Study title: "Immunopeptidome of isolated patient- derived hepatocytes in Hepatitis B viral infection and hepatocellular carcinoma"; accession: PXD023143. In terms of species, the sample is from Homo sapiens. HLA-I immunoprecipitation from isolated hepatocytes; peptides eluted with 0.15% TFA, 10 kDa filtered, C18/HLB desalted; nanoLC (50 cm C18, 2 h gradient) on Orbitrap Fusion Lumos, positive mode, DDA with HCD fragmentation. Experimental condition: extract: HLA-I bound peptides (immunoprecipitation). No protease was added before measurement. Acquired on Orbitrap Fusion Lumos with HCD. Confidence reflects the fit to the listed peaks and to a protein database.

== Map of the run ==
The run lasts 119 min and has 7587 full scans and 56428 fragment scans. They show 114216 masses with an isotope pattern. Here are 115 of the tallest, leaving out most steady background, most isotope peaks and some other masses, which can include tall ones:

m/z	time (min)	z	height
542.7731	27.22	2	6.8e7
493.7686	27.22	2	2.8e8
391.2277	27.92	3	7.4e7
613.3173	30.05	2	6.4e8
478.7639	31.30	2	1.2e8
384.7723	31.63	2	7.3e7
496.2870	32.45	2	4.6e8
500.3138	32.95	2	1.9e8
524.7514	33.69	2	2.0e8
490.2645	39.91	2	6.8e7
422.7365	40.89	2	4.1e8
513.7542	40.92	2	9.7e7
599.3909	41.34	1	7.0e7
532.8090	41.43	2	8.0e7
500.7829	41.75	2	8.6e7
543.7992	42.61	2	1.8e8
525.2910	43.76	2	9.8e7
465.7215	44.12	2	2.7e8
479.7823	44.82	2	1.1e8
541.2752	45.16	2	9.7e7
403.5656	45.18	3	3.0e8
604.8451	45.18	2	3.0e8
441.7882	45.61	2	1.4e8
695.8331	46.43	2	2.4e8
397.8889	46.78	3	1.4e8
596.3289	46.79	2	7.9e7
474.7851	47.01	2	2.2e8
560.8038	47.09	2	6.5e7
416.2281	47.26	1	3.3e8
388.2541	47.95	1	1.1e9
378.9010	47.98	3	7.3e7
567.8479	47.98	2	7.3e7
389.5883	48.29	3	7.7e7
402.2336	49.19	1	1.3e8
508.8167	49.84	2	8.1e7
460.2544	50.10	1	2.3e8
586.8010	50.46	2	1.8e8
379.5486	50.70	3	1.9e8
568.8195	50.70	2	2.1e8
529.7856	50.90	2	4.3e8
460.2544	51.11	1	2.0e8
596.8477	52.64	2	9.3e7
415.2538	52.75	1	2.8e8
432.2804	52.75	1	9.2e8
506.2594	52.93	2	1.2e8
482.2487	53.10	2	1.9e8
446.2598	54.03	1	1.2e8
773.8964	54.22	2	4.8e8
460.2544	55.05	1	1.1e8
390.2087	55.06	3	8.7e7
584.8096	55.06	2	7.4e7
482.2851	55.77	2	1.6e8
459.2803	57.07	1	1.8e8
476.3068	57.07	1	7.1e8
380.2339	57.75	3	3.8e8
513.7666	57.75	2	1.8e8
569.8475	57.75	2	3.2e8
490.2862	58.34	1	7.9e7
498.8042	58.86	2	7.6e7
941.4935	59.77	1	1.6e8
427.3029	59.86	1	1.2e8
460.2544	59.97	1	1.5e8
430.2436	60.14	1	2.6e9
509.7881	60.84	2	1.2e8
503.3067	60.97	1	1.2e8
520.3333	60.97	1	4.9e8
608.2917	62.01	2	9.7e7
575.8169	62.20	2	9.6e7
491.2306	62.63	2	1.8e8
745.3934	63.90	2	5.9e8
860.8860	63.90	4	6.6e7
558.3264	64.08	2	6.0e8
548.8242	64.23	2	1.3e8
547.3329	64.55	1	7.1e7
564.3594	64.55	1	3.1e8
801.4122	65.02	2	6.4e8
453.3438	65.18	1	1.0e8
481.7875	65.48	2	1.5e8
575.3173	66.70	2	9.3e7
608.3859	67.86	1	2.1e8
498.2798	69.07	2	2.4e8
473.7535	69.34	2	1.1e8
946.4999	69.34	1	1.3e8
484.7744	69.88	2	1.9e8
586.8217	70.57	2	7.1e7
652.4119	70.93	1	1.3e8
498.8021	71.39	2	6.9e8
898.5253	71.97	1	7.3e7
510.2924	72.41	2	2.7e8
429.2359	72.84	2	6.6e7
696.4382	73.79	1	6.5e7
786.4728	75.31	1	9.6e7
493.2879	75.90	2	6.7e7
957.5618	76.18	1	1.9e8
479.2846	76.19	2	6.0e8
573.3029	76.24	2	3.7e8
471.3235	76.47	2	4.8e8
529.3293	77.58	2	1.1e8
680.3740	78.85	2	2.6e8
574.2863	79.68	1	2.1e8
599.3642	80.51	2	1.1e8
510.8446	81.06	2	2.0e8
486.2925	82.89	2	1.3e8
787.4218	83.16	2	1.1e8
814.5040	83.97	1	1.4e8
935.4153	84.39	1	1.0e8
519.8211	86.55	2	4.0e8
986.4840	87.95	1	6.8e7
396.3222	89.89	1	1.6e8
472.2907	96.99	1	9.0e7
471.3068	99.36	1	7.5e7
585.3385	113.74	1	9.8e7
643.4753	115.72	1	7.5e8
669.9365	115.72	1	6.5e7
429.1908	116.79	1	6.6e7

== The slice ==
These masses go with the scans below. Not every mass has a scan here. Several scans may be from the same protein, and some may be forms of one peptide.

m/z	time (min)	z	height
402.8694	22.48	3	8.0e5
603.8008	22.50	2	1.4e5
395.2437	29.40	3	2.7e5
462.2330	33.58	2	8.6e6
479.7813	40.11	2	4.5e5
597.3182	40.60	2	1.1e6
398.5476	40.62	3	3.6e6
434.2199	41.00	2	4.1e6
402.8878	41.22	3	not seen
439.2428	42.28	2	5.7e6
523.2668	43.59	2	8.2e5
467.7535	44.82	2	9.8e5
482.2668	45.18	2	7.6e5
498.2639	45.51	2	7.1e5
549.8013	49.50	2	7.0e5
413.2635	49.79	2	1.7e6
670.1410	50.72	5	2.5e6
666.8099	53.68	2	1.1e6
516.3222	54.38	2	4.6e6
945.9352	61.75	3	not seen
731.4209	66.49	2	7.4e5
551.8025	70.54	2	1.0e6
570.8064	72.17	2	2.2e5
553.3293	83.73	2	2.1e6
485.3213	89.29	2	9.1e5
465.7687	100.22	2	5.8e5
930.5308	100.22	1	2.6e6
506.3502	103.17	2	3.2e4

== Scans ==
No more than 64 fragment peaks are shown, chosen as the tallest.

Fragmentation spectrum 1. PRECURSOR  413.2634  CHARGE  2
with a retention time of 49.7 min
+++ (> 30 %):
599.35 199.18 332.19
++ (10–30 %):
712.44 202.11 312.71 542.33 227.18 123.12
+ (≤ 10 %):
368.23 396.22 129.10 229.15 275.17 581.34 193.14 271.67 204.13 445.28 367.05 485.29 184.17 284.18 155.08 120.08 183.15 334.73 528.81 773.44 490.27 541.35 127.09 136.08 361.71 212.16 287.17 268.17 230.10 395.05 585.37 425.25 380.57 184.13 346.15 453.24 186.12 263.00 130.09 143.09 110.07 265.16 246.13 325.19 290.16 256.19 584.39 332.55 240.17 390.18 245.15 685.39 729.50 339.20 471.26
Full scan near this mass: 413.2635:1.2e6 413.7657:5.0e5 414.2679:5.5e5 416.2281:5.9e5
Fragment ions: {"204.13": "y2 +GK", "275.17": "y3 +A", "332.19": "y4 +G", "445.28": "y5 +I", "542.33": "y6 +P", "271.67": "y6++", "599.35": "y7 +G", "712.44": "y8 +L", "227.18": "b2 +LL", "129.10": "y1-H2O", "130.09": "y1-NH3", "186.12": "y2-H2O", "199.18": "a2", "127.09": "int GP-CO", "155.08": "int GP", "268.17": "int LGP", "325.19": "int GPIG", "339.20": "int PIGA", "396.22": "int PIGAG"}
Top candidate: LLGPIGAGK - very strong
Source protein: Interferon-induced protein 44 (IFI44, Q8TCB0)

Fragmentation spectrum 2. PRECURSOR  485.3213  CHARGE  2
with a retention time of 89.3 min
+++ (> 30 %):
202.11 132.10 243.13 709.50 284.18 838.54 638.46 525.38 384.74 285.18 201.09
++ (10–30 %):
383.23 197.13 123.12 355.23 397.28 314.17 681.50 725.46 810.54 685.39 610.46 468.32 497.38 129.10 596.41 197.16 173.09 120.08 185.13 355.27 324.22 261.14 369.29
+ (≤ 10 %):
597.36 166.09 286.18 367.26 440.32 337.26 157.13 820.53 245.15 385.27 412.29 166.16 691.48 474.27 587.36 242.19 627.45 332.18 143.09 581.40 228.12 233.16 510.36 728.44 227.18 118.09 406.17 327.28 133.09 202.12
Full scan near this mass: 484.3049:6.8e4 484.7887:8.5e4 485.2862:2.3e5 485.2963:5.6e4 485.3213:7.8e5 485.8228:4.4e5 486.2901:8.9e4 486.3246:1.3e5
Fragment ions: {"132.10": "y1 +L", "261.14": "y2 +E", "332.18": "y3 +A", "242.19": "b2 +KL", "355.27": "b3 +L", "412.29": "b4 +G", "525.38": "b5 +L", "638.46": "b6 +L", "709.50": "b7 +A", "838.54": "b8 +E", "243.13": "y2-H2O", "314.17": "y3-H2O", "597.36": "y6-H2O", "337.26": "b3-H2O", "691.48": "b7-H2O", "820.53": "b8-H2O", "327.28": "a3", "497.38": "a5", "610.46": "a6", "681.50": "a7", "810.54": "a8", "157.13": "int LA-CO", "173.09": "int AE-CO", "185.13": "int LA", "201.09": "int AE", "227.18": "int LL", "355.23": "int GLLA", "397.28": "int LLGL"}
Top candidate: KLLGLLAEL - very strong
Source protein: Nuclear receptor subfamily 1 group I member 3 (NR1I3, Q14994)

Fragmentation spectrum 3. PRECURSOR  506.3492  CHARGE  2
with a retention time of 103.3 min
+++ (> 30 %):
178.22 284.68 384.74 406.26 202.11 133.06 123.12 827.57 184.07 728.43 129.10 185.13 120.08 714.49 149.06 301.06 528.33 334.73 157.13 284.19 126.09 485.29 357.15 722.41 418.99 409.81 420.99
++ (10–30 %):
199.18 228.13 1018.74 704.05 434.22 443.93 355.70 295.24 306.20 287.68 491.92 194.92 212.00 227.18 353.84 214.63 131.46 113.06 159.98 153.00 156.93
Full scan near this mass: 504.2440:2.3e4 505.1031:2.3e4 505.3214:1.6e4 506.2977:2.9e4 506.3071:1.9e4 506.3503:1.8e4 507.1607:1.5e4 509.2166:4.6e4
Fragment ions: nothing assigned
Top candidate: not identified

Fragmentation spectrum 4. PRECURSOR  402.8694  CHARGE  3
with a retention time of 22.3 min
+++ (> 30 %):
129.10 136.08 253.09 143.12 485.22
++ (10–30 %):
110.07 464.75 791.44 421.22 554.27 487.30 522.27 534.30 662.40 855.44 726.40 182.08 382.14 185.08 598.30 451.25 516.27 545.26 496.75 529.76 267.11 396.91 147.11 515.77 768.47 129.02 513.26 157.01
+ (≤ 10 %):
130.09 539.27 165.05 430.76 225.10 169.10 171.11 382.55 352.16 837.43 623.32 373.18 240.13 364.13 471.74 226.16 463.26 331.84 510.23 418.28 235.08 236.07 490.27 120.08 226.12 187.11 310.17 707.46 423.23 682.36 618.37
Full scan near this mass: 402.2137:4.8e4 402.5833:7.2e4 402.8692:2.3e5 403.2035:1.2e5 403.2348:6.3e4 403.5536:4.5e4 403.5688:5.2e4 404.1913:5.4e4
Fragment ions: {"485.22": "y3 +YRM(ox)", "598.30": "y4 +I", "726.40": "y5 +K", "855.44": "y6 +E", "496.75": "y7++ +H", "554.27": "y8++ +D", "352.16": "b3 +VDH", "421.22": "y3-CH4SO", "534.30": "y4-CH4SO", "662.40": "y5-CH4SO", "791.44": "y6-CH4SO", "837.43": "y6-H2O", "464.75": "y7-CH4SO++", "522.27": "y8-CH4SO++", "545.26": "y8-H2O++", "187.11": "a2", "364.13": "int DHE-H2O", "382.14": "int DHE", "510.23": "int DHEK", "110.07": "imm(H)", "136.08": "imm(Y)"}
Top candidate: VDHEKIYRM(ox) - very strong
Source protein: Isopentenyl-diphosphate Delta-isomerase 1 (IDI1, Q13907)

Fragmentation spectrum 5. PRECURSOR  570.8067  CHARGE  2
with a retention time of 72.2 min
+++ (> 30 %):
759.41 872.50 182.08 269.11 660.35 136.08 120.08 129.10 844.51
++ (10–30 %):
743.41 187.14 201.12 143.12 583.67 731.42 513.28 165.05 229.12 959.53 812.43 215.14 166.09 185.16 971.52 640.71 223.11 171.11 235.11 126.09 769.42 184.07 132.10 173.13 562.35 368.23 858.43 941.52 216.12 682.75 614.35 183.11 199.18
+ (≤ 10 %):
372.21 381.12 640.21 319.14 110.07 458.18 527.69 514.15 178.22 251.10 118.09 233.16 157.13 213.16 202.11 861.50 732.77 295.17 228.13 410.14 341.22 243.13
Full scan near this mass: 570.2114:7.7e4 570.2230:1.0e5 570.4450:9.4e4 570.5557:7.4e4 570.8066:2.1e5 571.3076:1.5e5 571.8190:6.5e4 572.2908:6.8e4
Fragment ions: {"182.08": "y1 +Y", "269.11": "y2 +S", "513.28": "b4", "660.35": "b5 +F", "759.41": "b6 +V", "872.50": "b7 +L", "959.53": "b8 +S", "251.10": "y2-H2O", "941.52": "b8-H2O", "731.42": "a6", "844.51": "a7", "173.13": "int LS-CO", "183.11": "int LS-H2O", "185.16": "int VL-CO", "201.12": "int LS", "213.16": "int VL", "229.12": "int ID", "120.08": "imm(F)", "136.08": "imm(Y)"}
Top candidate: RQIDFVLSY - very strong
Source protein: Anoctamin-5 (ANO5, Q75V66)

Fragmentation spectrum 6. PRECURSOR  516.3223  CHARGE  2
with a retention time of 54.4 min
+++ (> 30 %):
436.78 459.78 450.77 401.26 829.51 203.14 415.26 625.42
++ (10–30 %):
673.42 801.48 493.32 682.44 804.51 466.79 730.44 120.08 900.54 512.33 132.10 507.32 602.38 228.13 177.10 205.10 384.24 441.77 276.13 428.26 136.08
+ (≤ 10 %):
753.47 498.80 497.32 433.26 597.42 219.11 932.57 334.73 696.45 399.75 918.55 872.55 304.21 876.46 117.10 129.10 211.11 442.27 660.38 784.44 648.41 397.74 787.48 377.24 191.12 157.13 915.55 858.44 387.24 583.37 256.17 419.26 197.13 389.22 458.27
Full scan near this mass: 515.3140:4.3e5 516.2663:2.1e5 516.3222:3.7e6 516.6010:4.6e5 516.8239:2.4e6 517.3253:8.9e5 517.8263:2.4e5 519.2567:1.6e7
Fragment ions: {"132.10": "y1 +L", "203.14": "y2 +A", "648.41": "y6", "804.51": "y7 +R", "932.57": "y8 +Q", "466.79": "y8++", "228.13": "b2 +VQ", "384.24": "b3 +R", "512.33": "b4 +K", "625.42": "b5 +L", "682.44": "b6 +G", "829.51": "b7 +F", "415.26": "b7++", "900.54": "b8 +A", "450.77": "b8++", "389.22": "y4-H2O", "787.48": "y7-NH3", "915.55": "y8-NH3", "458.27": "y8-NH3++", "211.11": "b2-NH3", "304.21": "b5-H2O++", "441.77": "b8-H2O++", "442.27": "b8-NH3++", "597.42": "a5", "872.55": "a8", "507.32": "precursor-H2O++", "177.10": "int GF-CO", "191.12": "int FA-CO", "205.10": "int GF", "219.11": "int FA", "276.13": "int GFA", "120.08": "imm(F)"}
Top candidate: VQRKLGFAL - very strong
Source protein: Interferon-induced protein 44 (IFI44, Q8TCB0)

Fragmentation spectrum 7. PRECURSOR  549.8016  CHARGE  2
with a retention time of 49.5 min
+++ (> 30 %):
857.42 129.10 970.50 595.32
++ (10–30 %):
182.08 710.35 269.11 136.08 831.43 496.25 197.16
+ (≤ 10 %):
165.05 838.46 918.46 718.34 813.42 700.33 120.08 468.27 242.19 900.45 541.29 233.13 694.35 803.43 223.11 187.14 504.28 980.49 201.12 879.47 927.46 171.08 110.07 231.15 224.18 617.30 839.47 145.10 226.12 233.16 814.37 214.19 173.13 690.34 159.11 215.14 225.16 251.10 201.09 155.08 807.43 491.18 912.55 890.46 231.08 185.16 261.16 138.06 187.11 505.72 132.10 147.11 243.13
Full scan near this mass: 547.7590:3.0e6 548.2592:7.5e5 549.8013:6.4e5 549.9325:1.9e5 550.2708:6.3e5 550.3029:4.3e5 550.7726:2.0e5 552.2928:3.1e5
Fragment ions: {"182.08": "y1 +Y", "496.25": "y4 +GTR", "595.32": "y5 +V", "710.35": "y6 +D", "857.42": "y7 +F", "970.50": "y8 +I", "242.19": "b2 +KI", "504.28": "b4 +FD", "224.18": "b2-H2O", "225.16": "b2-NH3", "214.19": "a2", "541.29": "precursor-NH3++", "233.16": "int IF-CO", "261.16": "int IF", "120.08": "imm(F)", "136.08": "imm(Y)"}
Top candidate: KIFDVGTRY - very strong
Source protein: 6-phosphofructo-2-kinase/fructose-2,6-bisphosphatase 1 (PFKFB1, P16118)
Apparently also in the isolation window: KVMEETLSY/2 at m/z 550.27, with y2 269.11, b5 617.30, b6 718.34, b7 831.43, b8 918.46

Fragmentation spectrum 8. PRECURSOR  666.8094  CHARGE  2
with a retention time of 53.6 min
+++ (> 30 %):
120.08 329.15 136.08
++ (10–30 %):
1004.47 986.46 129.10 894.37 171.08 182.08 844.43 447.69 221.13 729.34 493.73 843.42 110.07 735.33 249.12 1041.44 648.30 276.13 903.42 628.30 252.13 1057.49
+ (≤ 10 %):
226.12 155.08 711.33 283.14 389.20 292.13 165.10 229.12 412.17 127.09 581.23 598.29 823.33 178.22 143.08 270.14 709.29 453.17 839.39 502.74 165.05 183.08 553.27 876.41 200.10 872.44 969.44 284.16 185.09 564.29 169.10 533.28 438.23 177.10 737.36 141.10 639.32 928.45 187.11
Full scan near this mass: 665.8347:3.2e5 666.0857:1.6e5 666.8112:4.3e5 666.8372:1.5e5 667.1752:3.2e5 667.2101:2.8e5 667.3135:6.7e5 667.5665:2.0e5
Fragment ions: {"182.08": "y1 +Y", "329.15": "y2 +F", "598.29": "y5 +PAT", "1057.49": "y9", "276.13": "b2 +FQ", "533.28": "b4 +KE", "648.30": "b5 +D", "735.33": "b6 +S", "903.42": "b8 +PA", "1004.47": "b9 +T", "502.74": "b9++", "986.46": "b9-H2O", "493.73": "b9-H2O++", "141.10": "int PA-CO", "169.10": "int PA", "185.09": "int SP", "221.13": "int TF-CO", "249.12": "int TF", "252.13": "int PAT-H2O", "270.14": "int PAT", "120.08": "imm(F)", "136.08": "imm(Y)"}
Top candidate: FQKEDSPATFY - very strong
Source protein: Ubiquitin carboxyl-terminal hydrolase 33 (USP33, Q8TEY7)

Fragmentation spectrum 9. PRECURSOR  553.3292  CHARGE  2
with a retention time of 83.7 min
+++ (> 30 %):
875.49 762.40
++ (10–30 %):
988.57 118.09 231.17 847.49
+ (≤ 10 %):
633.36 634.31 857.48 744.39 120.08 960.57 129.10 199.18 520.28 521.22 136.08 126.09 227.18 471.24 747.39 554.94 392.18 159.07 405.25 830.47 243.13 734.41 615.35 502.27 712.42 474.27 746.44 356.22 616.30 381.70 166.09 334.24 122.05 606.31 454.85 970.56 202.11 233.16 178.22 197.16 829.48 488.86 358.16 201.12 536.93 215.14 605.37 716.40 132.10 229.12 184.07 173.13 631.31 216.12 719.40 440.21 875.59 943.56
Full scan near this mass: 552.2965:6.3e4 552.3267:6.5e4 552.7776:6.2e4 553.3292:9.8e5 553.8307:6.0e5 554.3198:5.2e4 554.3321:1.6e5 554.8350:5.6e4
Fragment ions: {"118.09": "y1 +V", "231.17": "y2 +I", "405.25": "b3 +KLY", "520.28": "b4 +D", "633.36": "b5 +L", "762.40": "b6 +E", "381.70": "b6++", "875.49": "b7 +L", "988.57": "b8 +I", "502.27": "b4-H2O", "615.35": "b5-H2O", "744.39": "b6-H2O", "857.48": "b7-H2O", "970.56": "b8-H2O", "605.37": "a5", "734.41": "a6", "847.49": "a7", "960.57": "a8", "199.18": "int LI-CO", "201.12": "int DL-CO", "215.14": "int LE-CO", "227.18": "int LI", "229.12": "int DL", "243.13": "int LE", "356.22": "int LEL", "358.16": "int DLE", "392.18": "int LYD", "471.24": "int DLEL", "521.22": "int YDLE", "136.08": "imm(Y)"}
Top candidate: KLYDLELIV - very strong
Source protein: Bile acid-CoA:amino acid N-acyltransferase (BAAT, Q14032)

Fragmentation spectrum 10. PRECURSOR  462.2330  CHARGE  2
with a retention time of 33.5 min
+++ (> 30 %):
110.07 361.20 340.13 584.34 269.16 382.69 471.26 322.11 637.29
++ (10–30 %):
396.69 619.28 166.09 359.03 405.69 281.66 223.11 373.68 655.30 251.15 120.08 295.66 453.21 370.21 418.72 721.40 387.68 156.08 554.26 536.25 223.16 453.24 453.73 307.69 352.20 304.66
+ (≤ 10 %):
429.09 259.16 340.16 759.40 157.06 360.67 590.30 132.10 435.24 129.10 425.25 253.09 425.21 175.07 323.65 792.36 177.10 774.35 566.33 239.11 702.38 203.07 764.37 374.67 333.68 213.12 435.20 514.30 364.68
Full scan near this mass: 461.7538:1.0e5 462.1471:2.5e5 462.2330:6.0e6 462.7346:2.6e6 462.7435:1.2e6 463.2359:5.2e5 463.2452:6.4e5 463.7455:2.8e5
Fragment ions: {"132.10": "y1 +I", "269.16": "y2 +H", "370.21": "y3 +T", "471.26": "y4 +T", "584.34": "y5 +L", "721.40": "y6 +H", "361.20": "y6++", "418.72": "y7++ +D", "203.07": "b2 +SD", "340.13": "b3 +H", "453.21": "b4 +L", "554.26": "b5 +T", "655.30": "b6 +T", "792.36": "b7 +H", "396.69": "b7++", "251.15": "y2-H2O", "352.20": "y3-H2O", "453.24": "y4-H2O", "566.33": "y5-H2O", "322.11": "b3-H2O", "435.20": "b4-H2O", "536.25": "b5-H2O", "637.29": "b6-H2O", "774.35": "b7-H2O", "387.68": "b7-H2O++", "175.07": "a2", "425.21": "a4", "764.37": "a7", "239.11": "int TH", "253.09": "int DH", "340.16": "int TTH", "110.07": "imm(H)"}
Top candidate: SDHLTTHI - very strong
Source protein: E3 SUMO-protein ligase EGR2 (EGR2, P11161) (or a close relative)

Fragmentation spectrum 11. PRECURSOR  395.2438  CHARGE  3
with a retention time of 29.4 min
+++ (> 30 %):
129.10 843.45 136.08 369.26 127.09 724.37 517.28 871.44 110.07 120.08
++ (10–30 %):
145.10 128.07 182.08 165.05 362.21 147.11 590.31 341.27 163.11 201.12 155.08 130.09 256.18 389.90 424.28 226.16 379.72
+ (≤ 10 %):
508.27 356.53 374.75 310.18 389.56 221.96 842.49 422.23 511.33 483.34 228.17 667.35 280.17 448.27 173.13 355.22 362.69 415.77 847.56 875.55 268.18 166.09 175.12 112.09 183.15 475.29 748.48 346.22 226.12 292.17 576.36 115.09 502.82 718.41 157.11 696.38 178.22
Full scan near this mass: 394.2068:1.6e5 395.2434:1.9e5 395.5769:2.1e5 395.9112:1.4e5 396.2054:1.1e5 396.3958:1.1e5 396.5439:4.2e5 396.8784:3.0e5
Fragment ions: {"147.11": "y1 +K", "362.21": "y3 +SQ", "475.29": "y4 +L", "590.31": "y5 +D", "718.41": "y6 +K", "256.18": "b2 +RV", "369.26": "b3 +L", "355.22": "b6++ +PKD", "129.10": "y1-H2O", "130.09": "y1-NH3", "120.08": "b2-NH3++", "346.22": "b6-H2O++", "341.27": "a3", "112.09": "imm(R-NH3)"}
Top candidate: RVLPKDLSQK - very strong
Source protein: BSD domain-containing protein 1 (BSDC1, Q9NW68)

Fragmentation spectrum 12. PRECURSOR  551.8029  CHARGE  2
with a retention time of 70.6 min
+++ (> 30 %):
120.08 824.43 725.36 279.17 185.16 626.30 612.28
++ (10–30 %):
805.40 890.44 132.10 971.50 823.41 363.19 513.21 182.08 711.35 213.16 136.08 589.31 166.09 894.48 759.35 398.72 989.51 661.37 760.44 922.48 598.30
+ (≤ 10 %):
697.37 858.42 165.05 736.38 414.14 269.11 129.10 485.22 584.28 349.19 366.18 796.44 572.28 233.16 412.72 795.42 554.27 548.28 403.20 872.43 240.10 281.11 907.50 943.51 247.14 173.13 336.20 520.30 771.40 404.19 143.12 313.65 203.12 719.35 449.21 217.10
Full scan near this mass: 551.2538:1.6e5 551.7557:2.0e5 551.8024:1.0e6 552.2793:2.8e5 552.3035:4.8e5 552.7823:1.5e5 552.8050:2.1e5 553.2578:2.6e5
Fragment ions: {"132.10": "y1 +L", "279.17": "y2 +F", "890.44": "y7", "989.51": "y8 +V", "213.16": "b2 +IV", "626.30": "b5 +M(ox)EH", "313.65": "b5++", "725.36": "b6 +V", "363.19": "b6++", "824.43": "b7 +V", "412.72": "b7++", "971.50": "b8 +F", "872.43": "y7-H2O", "661.37": "b6-CH4SO", "760.44": "b7-CH4SO", "907.50": "b8-CH4SO", "185.16": "a2", "598.30": "a5", "697.37": "a6", "796.44": "a7", "943.51": "a8", "247.14": "int VF", "336.20": "int HVV", "366.18": "int EHV", "414.14": "int M(ox)EH", "513.21": "int VM(ox)EH", "120.08": "imm(F)"}
Top candidate: IVM(ox)EHVVFL - very strong
Source protein: Anoctamin-5 (ANO5, Q75V66)

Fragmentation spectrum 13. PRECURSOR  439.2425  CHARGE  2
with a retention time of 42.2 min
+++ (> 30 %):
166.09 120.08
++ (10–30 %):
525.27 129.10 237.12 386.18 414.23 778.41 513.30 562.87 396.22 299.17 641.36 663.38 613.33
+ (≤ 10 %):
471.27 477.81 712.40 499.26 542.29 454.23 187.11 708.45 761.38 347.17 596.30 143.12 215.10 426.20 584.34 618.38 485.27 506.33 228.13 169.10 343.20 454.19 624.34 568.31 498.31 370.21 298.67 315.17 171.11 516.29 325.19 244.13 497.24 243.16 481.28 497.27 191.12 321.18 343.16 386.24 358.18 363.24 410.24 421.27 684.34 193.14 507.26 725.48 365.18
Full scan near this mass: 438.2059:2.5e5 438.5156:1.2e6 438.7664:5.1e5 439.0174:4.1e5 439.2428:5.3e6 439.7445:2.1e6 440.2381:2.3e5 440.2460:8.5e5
Fragment ions: {"166.09": "y1 +F", "237.12": "y2 +A", "365.18": "y3 +Q", "663.38": "y6 +KAV", "778.41": "y7 +D", "215.10": "b2 +VD", "343.20": "b3 +K", "414.23": "b4 +A", "513.30": "b5 +V", "641.36": "b6 +Q", "321.18": "b6++", "712.40": "b7 +A", "347.17": "y3-H2O", "761.38": "y7-NH3", "325.19": "b3-H2O", "396.22": "b4-H2O", "624.34": "b6-NH3", "187.11": "a2", "386.24": "a4", "143.12": "int AV-CO", "171.11": "int AV", "228.13": "int VQ", "244.13": "int DK", "299.17": "int AVQ", "315.17": "int DKA", "370.21": "int AVQA", "120.08": "imm(F)"}
Top candidate: VDKAVQAF - very strong
Source protein: SPATS2-like protein (SPATS2L, Q9NUQ6)

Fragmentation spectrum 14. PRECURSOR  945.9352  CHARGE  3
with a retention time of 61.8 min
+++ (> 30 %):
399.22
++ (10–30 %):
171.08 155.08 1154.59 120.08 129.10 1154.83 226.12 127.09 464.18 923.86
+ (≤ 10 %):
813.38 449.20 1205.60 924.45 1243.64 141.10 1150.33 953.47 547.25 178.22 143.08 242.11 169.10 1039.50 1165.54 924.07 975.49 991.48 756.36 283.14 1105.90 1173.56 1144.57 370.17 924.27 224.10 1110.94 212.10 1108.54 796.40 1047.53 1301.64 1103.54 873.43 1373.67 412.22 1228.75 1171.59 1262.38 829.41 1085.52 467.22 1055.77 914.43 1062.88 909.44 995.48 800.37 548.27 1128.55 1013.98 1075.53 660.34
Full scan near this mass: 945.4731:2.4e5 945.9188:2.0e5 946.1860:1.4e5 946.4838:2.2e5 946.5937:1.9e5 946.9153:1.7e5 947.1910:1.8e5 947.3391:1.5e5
Fragment ions: nothing assigned
Top candidate: unassigned

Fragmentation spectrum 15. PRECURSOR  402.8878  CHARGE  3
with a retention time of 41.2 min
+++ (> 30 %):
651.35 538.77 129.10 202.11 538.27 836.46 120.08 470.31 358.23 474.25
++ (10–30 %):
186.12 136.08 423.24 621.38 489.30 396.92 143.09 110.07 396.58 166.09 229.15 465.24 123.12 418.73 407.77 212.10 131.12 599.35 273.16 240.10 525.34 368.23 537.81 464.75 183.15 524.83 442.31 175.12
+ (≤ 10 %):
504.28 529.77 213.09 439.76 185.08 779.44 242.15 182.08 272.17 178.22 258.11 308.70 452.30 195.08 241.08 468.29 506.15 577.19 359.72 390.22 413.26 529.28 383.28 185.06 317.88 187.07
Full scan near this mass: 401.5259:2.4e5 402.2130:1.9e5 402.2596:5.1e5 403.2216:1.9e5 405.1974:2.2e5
Fragment ions: {"166.09": "y1 +F", "423.24": "y3 +RT", "651.35": "y5 +LD", "779.44": "y6 +K", "390.22": "y6++", "836.46": "y7 +G", "418.73": "y7++", "242.15": "b2 +IQ", "474.25": "y8-H2O++", "538.77": "y9-NH3++", "120.08": "imm(F)"}
Top candidate: IQEGKLDRTF - very strong
Source protein: NADH dehydrogenase [ubiquinone] 1 beta subcomplex subunit 4 (NDUFB4, O95168)

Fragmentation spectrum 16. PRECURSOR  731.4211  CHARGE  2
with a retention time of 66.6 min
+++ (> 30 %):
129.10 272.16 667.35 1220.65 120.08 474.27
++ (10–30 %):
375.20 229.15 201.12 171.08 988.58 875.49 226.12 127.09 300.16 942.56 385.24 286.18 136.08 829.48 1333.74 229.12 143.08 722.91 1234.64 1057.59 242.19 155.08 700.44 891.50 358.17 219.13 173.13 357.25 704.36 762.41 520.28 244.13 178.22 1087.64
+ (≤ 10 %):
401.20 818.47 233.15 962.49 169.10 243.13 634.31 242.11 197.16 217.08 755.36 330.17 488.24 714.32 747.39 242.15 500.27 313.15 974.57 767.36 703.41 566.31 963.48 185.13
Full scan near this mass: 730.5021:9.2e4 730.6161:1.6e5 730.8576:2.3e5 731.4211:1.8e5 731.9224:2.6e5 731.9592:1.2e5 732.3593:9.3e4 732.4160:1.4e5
Against scan 9, the neutral mass is about 356.18 Da heavier. The peaks in common include that scan's b4, b6, b7 and b8. Shifted by that mass: that scan's y1 to 474.27 (y4 here).
Fragment ions: {"375.20": "y3 +NNK", "474.27": "y4 +V", "700.44": "y6 +LI", "829.48": "y7 +E", "942.56": "y8 +L", "1057.59": "y9 +D", "1220.65": "y10 +Y", "1333.74": "y11 +L", "242.19": "b2 +KL", "520.28": "b4 +YD", "762.41": "b6 +LE", "875.49": "b7 +L", "988.58": "b8 +I", "1087.64": "b9 +V", "129.10": "y1-H2O", "244.13": "y2-NH3", "358.17": "y3-NH3", "722.91": "precursor-NH3++", "136.08": "imm(Y)"}
Top candidate: KLYDLELIVNNK - very strong
Source protein: Bile acid-CoA:amino acid N-acyltransferase (BAAT, Q14032)

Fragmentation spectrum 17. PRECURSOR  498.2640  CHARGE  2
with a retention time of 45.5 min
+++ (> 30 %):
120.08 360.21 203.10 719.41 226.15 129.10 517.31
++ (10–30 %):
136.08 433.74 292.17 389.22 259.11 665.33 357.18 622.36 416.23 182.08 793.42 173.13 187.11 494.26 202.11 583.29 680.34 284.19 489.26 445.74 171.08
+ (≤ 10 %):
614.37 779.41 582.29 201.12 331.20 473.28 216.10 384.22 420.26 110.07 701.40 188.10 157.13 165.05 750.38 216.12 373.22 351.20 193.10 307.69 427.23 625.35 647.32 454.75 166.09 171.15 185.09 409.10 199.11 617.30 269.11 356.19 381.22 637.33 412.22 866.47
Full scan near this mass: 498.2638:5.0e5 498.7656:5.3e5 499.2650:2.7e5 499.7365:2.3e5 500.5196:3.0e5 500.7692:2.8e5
Fragment ions: {"203.10": "y2 +PS", "331.20": "y3 +K", "494.26": "y4 +Y", "622.36": "y5 +K", "719.41": "y6 +P", "360.21": "y6++", "866.47": "y7 +F", "433.74": "y7++", "665.33": "b5", "793.42": "b6 +K", "445.74": "b7++ +P", "185.09": "y2-H2O", "701.40": "y6-H2O", "351.20": "y6-H2O++", "259.11": "b2-H2O", "647.32": "b5-H2O", "637.33": "a5", "489.26": "precursor-H2O++", "226.15": "int PK", "292.17": "int KY", "373.22": "int FPK", "389.22": "int PKY", "420.26": "int KYK", "517.31": "int PKYK", "614.37": "int PKYKP", "120.08": "imm(F)", "136.08": "imm(Y)"}
Top candidate: (ac)-SFPKYKPS - very strong
Source protein: NADH dehydrogenase [ubiquinone] 1 beta subcomplex subunit 4 (NDUFB4, O95168)

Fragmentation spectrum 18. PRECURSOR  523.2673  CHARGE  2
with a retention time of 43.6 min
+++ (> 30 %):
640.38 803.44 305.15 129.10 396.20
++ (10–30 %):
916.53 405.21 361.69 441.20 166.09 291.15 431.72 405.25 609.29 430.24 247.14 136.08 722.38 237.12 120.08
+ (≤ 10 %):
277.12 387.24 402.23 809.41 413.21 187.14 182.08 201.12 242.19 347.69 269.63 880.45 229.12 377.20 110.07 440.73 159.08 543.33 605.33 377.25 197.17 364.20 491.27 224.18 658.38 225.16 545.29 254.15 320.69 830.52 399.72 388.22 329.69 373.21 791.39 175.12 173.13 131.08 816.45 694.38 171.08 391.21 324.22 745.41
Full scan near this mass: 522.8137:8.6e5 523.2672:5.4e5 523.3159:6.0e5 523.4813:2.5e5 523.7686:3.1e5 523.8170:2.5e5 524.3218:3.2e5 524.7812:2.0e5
Fragment ions: {"166.09": "y1 +F", "237.12": "y2 +A", "605.33": "y6", "441.20": "b3 +RM(ox)H", "269.63": "b4++ +P", "609.29": "b5 +A", "305.15": "b5++", "722.38": "b6 +L", "361.69": "b6++", "809.41": "b7 +S", "405.21": "b7++", "880.45": "b8 +A", "440.73": "b8++", "377.20": "b3-CH4SO", "545.29": "b5-CH4SO", "658.38": "b6-CH4SO", "745.41": "b7-CH4SO", "791.39": "b7-H2O", "396.20": "b7-H2O++", "816.45": "b8-CH4SO", "431.72": "b8-H2O++", "413.21": "a3", "694.38": "a6", "491.27": "precursor-CH4SO++", "110.07": "imm(H)", "120.08": "imm(F)"}
Top candidate: RM(ox)HPALSAF - very strong
Source protein: Regulator of nonsense transcripts 1 (UPF1, Q92900)

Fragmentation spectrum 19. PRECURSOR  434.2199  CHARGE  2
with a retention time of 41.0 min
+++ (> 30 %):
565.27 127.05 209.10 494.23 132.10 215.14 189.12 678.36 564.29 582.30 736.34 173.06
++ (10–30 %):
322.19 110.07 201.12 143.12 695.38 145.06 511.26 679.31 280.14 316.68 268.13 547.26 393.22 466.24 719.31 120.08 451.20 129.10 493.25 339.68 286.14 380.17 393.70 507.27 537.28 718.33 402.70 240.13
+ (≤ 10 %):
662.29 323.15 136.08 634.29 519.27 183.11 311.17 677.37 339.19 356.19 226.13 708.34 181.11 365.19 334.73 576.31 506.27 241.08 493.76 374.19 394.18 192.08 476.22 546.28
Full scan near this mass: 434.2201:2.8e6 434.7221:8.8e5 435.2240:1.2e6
Fragment ions: {"132.10": "y1 +L", "189.12": "y2 +G", "511.26": "y5 +HAN", "582.30": "y6 +A", "695.38": "y7 +L", "173.06": "b2 +GD", "286.14": "b3 +L", "494.23": "b5 +AH", "565.27": "b6 +A", "736.34": "b8 +NG", "356.19": "y4-H2O", "678.36": "y7-NH3", "339.68": "y7-NH3++", "268.13": "b3-H2O", "476.22": "b5-H2O", "547.26": "b6-H2O", "662.29": "b7-NH3", "718.33": "b8-H2O", "719.31": "b8-NH3", "145.06": "a2", "466.24": "a5", "537.28": "a6", "708.34": "a8", "181.11": "int AH-CO", "209.10": "int AH", "280.14": "int AHA", "322.19": "int LAH", "323.15": "int HAN", "380.17": "int HANG", "393.22": "int LAHA", "394.18": "int AHAN", "110.07": "imm(H)"}
Top candidate: GDLAHANGL - very strong
Source protein: WD repeat-containing protein 26 (WDR26, Q9H7D7)

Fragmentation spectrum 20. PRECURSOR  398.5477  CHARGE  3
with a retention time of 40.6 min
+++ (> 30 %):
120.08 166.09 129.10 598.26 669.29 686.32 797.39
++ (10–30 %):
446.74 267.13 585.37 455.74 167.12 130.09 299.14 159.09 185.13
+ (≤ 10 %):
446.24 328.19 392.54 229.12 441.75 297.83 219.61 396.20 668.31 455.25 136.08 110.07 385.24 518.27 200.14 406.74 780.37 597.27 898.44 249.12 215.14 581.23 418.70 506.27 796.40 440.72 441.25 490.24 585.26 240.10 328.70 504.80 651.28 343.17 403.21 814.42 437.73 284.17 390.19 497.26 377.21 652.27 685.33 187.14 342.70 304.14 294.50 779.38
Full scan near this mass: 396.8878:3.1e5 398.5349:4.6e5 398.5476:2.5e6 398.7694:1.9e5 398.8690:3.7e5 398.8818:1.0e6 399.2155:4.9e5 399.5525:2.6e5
Fragment ions: {"166.09": "y1 +F", "267.13": "y2 +T", "686.32": "b6", "814.42": "b7 +K", "249.12": "y2-H2O", "240.10": "b2-NH3", "396.20": "b3-NH3", "597.27": "b5-H2O", "598.26": "b5-NH3", "299.14": "b5-H2O++", "668.31": "b6-H2O", "669.29": "b6-NH3", "796.40": "b7-H2O", "797.39": "b7-NH3", "455.25": "b8-H2O++", "455.74": "b8-NH3++", "506.27": "b9-NH3++", "392.54": "precursor-H2O+++", "187.14": "int IT-CO", "200.14": "int AK", "215.14": "int IT", "120.08": "imm(F)"}
Top candidate: QQRSDAKITF - strong
Source protein: Isopentenyl-diphosphate Delta-isomerase 1 (IDI1, Q13907)

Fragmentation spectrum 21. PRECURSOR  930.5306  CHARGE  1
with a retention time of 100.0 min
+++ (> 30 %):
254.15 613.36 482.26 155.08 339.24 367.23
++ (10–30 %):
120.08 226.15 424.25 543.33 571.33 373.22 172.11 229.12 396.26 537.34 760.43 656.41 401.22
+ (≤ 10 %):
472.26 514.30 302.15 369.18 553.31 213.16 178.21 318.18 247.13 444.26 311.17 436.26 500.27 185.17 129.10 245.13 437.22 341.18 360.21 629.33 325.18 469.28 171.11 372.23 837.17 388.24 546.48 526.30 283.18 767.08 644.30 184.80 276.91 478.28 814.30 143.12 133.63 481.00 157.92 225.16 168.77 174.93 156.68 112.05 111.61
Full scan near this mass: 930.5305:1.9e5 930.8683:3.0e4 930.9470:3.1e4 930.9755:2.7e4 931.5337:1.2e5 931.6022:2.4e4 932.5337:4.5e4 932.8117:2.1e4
Fragment ions: {"247.13": "y2 +DL", "360.21": "y3 +I", "613.36": "y6 +PGV", "760.43": "y7 +F", "171.11": "b2 +GL", "318.18": "b3 +F", "472.26": "b5 +PG", "571.33": "b6 +V", "229.12": "y2-H2O", "553.31": "b6-H2O", "143.12": "a2", "444.26": "a5", "543.33": "a6", "254.15": "int PGV", "302.15": "int FPG", "367.23": "int PGVI", "401.22": "int FPGV", "482.26": "int PGVID", "120.08": "imm(F)"}
Top candidate: GLFPGVIDL - very strong
Source protein: Bile acid-CoA:amino acid N-acyltransferase (BAAT, Q14032)

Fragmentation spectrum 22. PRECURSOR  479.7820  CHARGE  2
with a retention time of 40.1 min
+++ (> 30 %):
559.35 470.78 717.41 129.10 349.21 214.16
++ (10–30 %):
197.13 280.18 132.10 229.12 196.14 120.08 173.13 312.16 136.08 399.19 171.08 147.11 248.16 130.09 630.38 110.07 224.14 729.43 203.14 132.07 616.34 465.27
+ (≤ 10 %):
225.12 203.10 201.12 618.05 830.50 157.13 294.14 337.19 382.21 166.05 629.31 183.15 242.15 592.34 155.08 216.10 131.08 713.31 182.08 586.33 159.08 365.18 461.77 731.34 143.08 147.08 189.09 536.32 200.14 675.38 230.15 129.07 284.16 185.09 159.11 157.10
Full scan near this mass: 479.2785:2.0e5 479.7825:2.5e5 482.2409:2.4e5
Fragment ions: {"147.11": "y1 +K", "248.16": "y2 +T", "349.21": "y3 +T", "559.35": "y5 +PI", "280.18": "y5++", "630.38": "y6 +A", "717.41": "y7 +S", "830.50": "y8 +L", "242.15": "b2 +QL", "129.10": "y1-H2O", "130.09": "y1-NH3", "230.15": "y2-H2O", "224.14": "b2-H2O", "225.12": "b2-NH3", "312.16": "b3-NH3", "382.21": "b4-H2O", "592.34": "b6-H2O", "214.16": "a2", "470.78": "precursor-H2O++", "131.08": "int SA-CO", "159.08": "int SA", "173.13": "int LS-CO", "185.09": "int TT-H2O", "201.12": "int LS", "203.10": "int TT"}
Top candidate: QLSAPITTK - very strong
Source protein: MYND-type zinc finger-containing chromatin reader ZMYND8 (ZMYND8, Q9ULU4)

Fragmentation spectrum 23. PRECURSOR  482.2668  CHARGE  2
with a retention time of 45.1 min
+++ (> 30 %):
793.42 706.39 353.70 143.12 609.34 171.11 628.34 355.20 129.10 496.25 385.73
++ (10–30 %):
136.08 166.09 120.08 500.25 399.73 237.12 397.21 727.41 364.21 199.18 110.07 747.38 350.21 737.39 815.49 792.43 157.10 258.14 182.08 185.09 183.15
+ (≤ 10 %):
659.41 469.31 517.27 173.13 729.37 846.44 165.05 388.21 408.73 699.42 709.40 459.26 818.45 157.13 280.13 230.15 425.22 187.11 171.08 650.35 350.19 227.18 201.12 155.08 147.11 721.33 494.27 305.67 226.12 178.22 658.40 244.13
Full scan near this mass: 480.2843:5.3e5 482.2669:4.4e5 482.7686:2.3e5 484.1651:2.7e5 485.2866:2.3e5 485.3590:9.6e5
Fragment ions: {"182.08": "y1 +Y", "425.22": "y3 +RS", "496.25": "y4 +A", "609.34": "y5 +L", "706.39": "y6 +P", "353.70": "y6++", "793.42": "y7 +S", "397.21": "y7++", "171.11": "b2 +AV", "258.14": "b3 +S", "388.21": "y7-H2O++", "143.12": "a2", "230.15": "a3", "157.10": "int SP-CO", "185.09": "int SP", "187.11": "int VS", "136.08": "imm(Y)"}
Top candidate: AVSPLARSY - very strong
Source protein: Terminal nucleotidyltransferase 4A (TENT4A, Q5XG87)

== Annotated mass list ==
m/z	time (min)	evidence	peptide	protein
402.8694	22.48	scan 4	VDHEKIYRM(ox)	IDI1
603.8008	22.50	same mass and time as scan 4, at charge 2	VDHEKIYRM(ox)	IDI1
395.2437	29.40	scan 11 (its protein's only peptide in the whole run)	RVLPKDLSQK	BSDC1 (rests on one peptide)
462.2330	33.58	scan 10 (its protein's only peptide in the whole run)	SDHLTTHI	EGR2 (or a close relative) (rests on one peptide)
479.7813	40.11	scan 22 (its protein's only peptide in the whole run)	QLSAPITTK	ZMYND8 (rests on one peptide)
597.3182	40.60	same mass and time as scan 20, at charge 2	QQRSDAKITF	IDI1
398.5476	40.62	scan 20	QQRSDAKITF	IDI1
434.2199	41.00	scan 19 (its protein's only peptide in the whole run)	GDLAHANGL	WDR26 (rests on one peptide)
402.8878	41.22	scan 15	IQEGKLDRTF	NDUFB4
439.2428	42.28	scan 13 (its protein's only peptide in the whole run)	VDKAVQAF	SPATS2L (rests on one peptide)
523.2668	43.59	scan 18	RM(ox)HPALSAF	UPF1
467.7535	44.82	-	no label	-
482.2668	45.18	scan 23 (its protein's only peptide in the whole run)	AVSPLARSY	TENT4A (rests on one peptide)
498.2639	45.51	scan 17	(ac)-SFPKYKPS	NDUFB4
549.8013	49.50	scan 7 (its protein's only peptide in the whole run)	KIFDVGTRY	PFKFB1 (rests on one peptide)
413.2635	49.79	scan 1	LLGPIGAGK	IFI44
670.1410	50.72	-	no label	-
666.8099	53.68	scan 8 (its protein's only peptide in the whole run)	FQKEDSPATFY	USP33 (rests on one peptide)
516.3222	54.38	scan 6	VQRKLGFAL	IFI44
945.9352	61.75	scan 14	no label	-
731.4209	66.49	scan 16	KLYDLELIVNNK	BAAT
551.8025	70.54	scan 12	IVM(ox)EHVVFL	ANO5
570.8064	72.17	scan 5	RQIDFVLSY	ANO5
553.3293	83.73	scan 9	KLYDLELIV	BAAT
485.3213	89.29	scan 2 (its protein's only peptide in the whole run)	KLLGLLAEL	NR1I3 (rests on one peptide)
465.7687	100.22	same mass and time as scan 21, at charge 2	GLFPGVIDL	BAAT
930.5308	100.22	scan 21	GLFPGVIDL	BAAT
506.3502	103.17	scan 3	no label	-

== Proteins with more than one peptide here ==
- Scans 1 and 6: 2 peptides of Interferon-induced protein 44 (IFI44, Q8TCB0). These scans cover residues 191-199 and 375-383 of its 444 residues.
- Scans 4 and 20: 2 peptides of Isopentenyl-diphosphate Delta-isomerase 1 (IDI1, Q13907). These scans cover residues 68-77 and 219-227 of its 227 residues.
- Scans 5 and 12: 2 peptides of Anoctamin-5 (ANO5, Q75V66). These scans cover residues 78-86 and 837-845 of its 913 residues.
- Scans 9, 16 and 21: 3 peptides of Bile acid-CoA:amino acid N-acyltransferase (BAAT, Q14032). These scans cover residues 106-117 and 158-166 of its 418 residues.
- Scans 15 and 17: 2 peptides of NADH dehydrogenase [ubiquinone] 1 beta subcomplex subunit 4 (NDUFB4, O95168). These scans cover residues 2-9 and 116-125 of its 129 residues.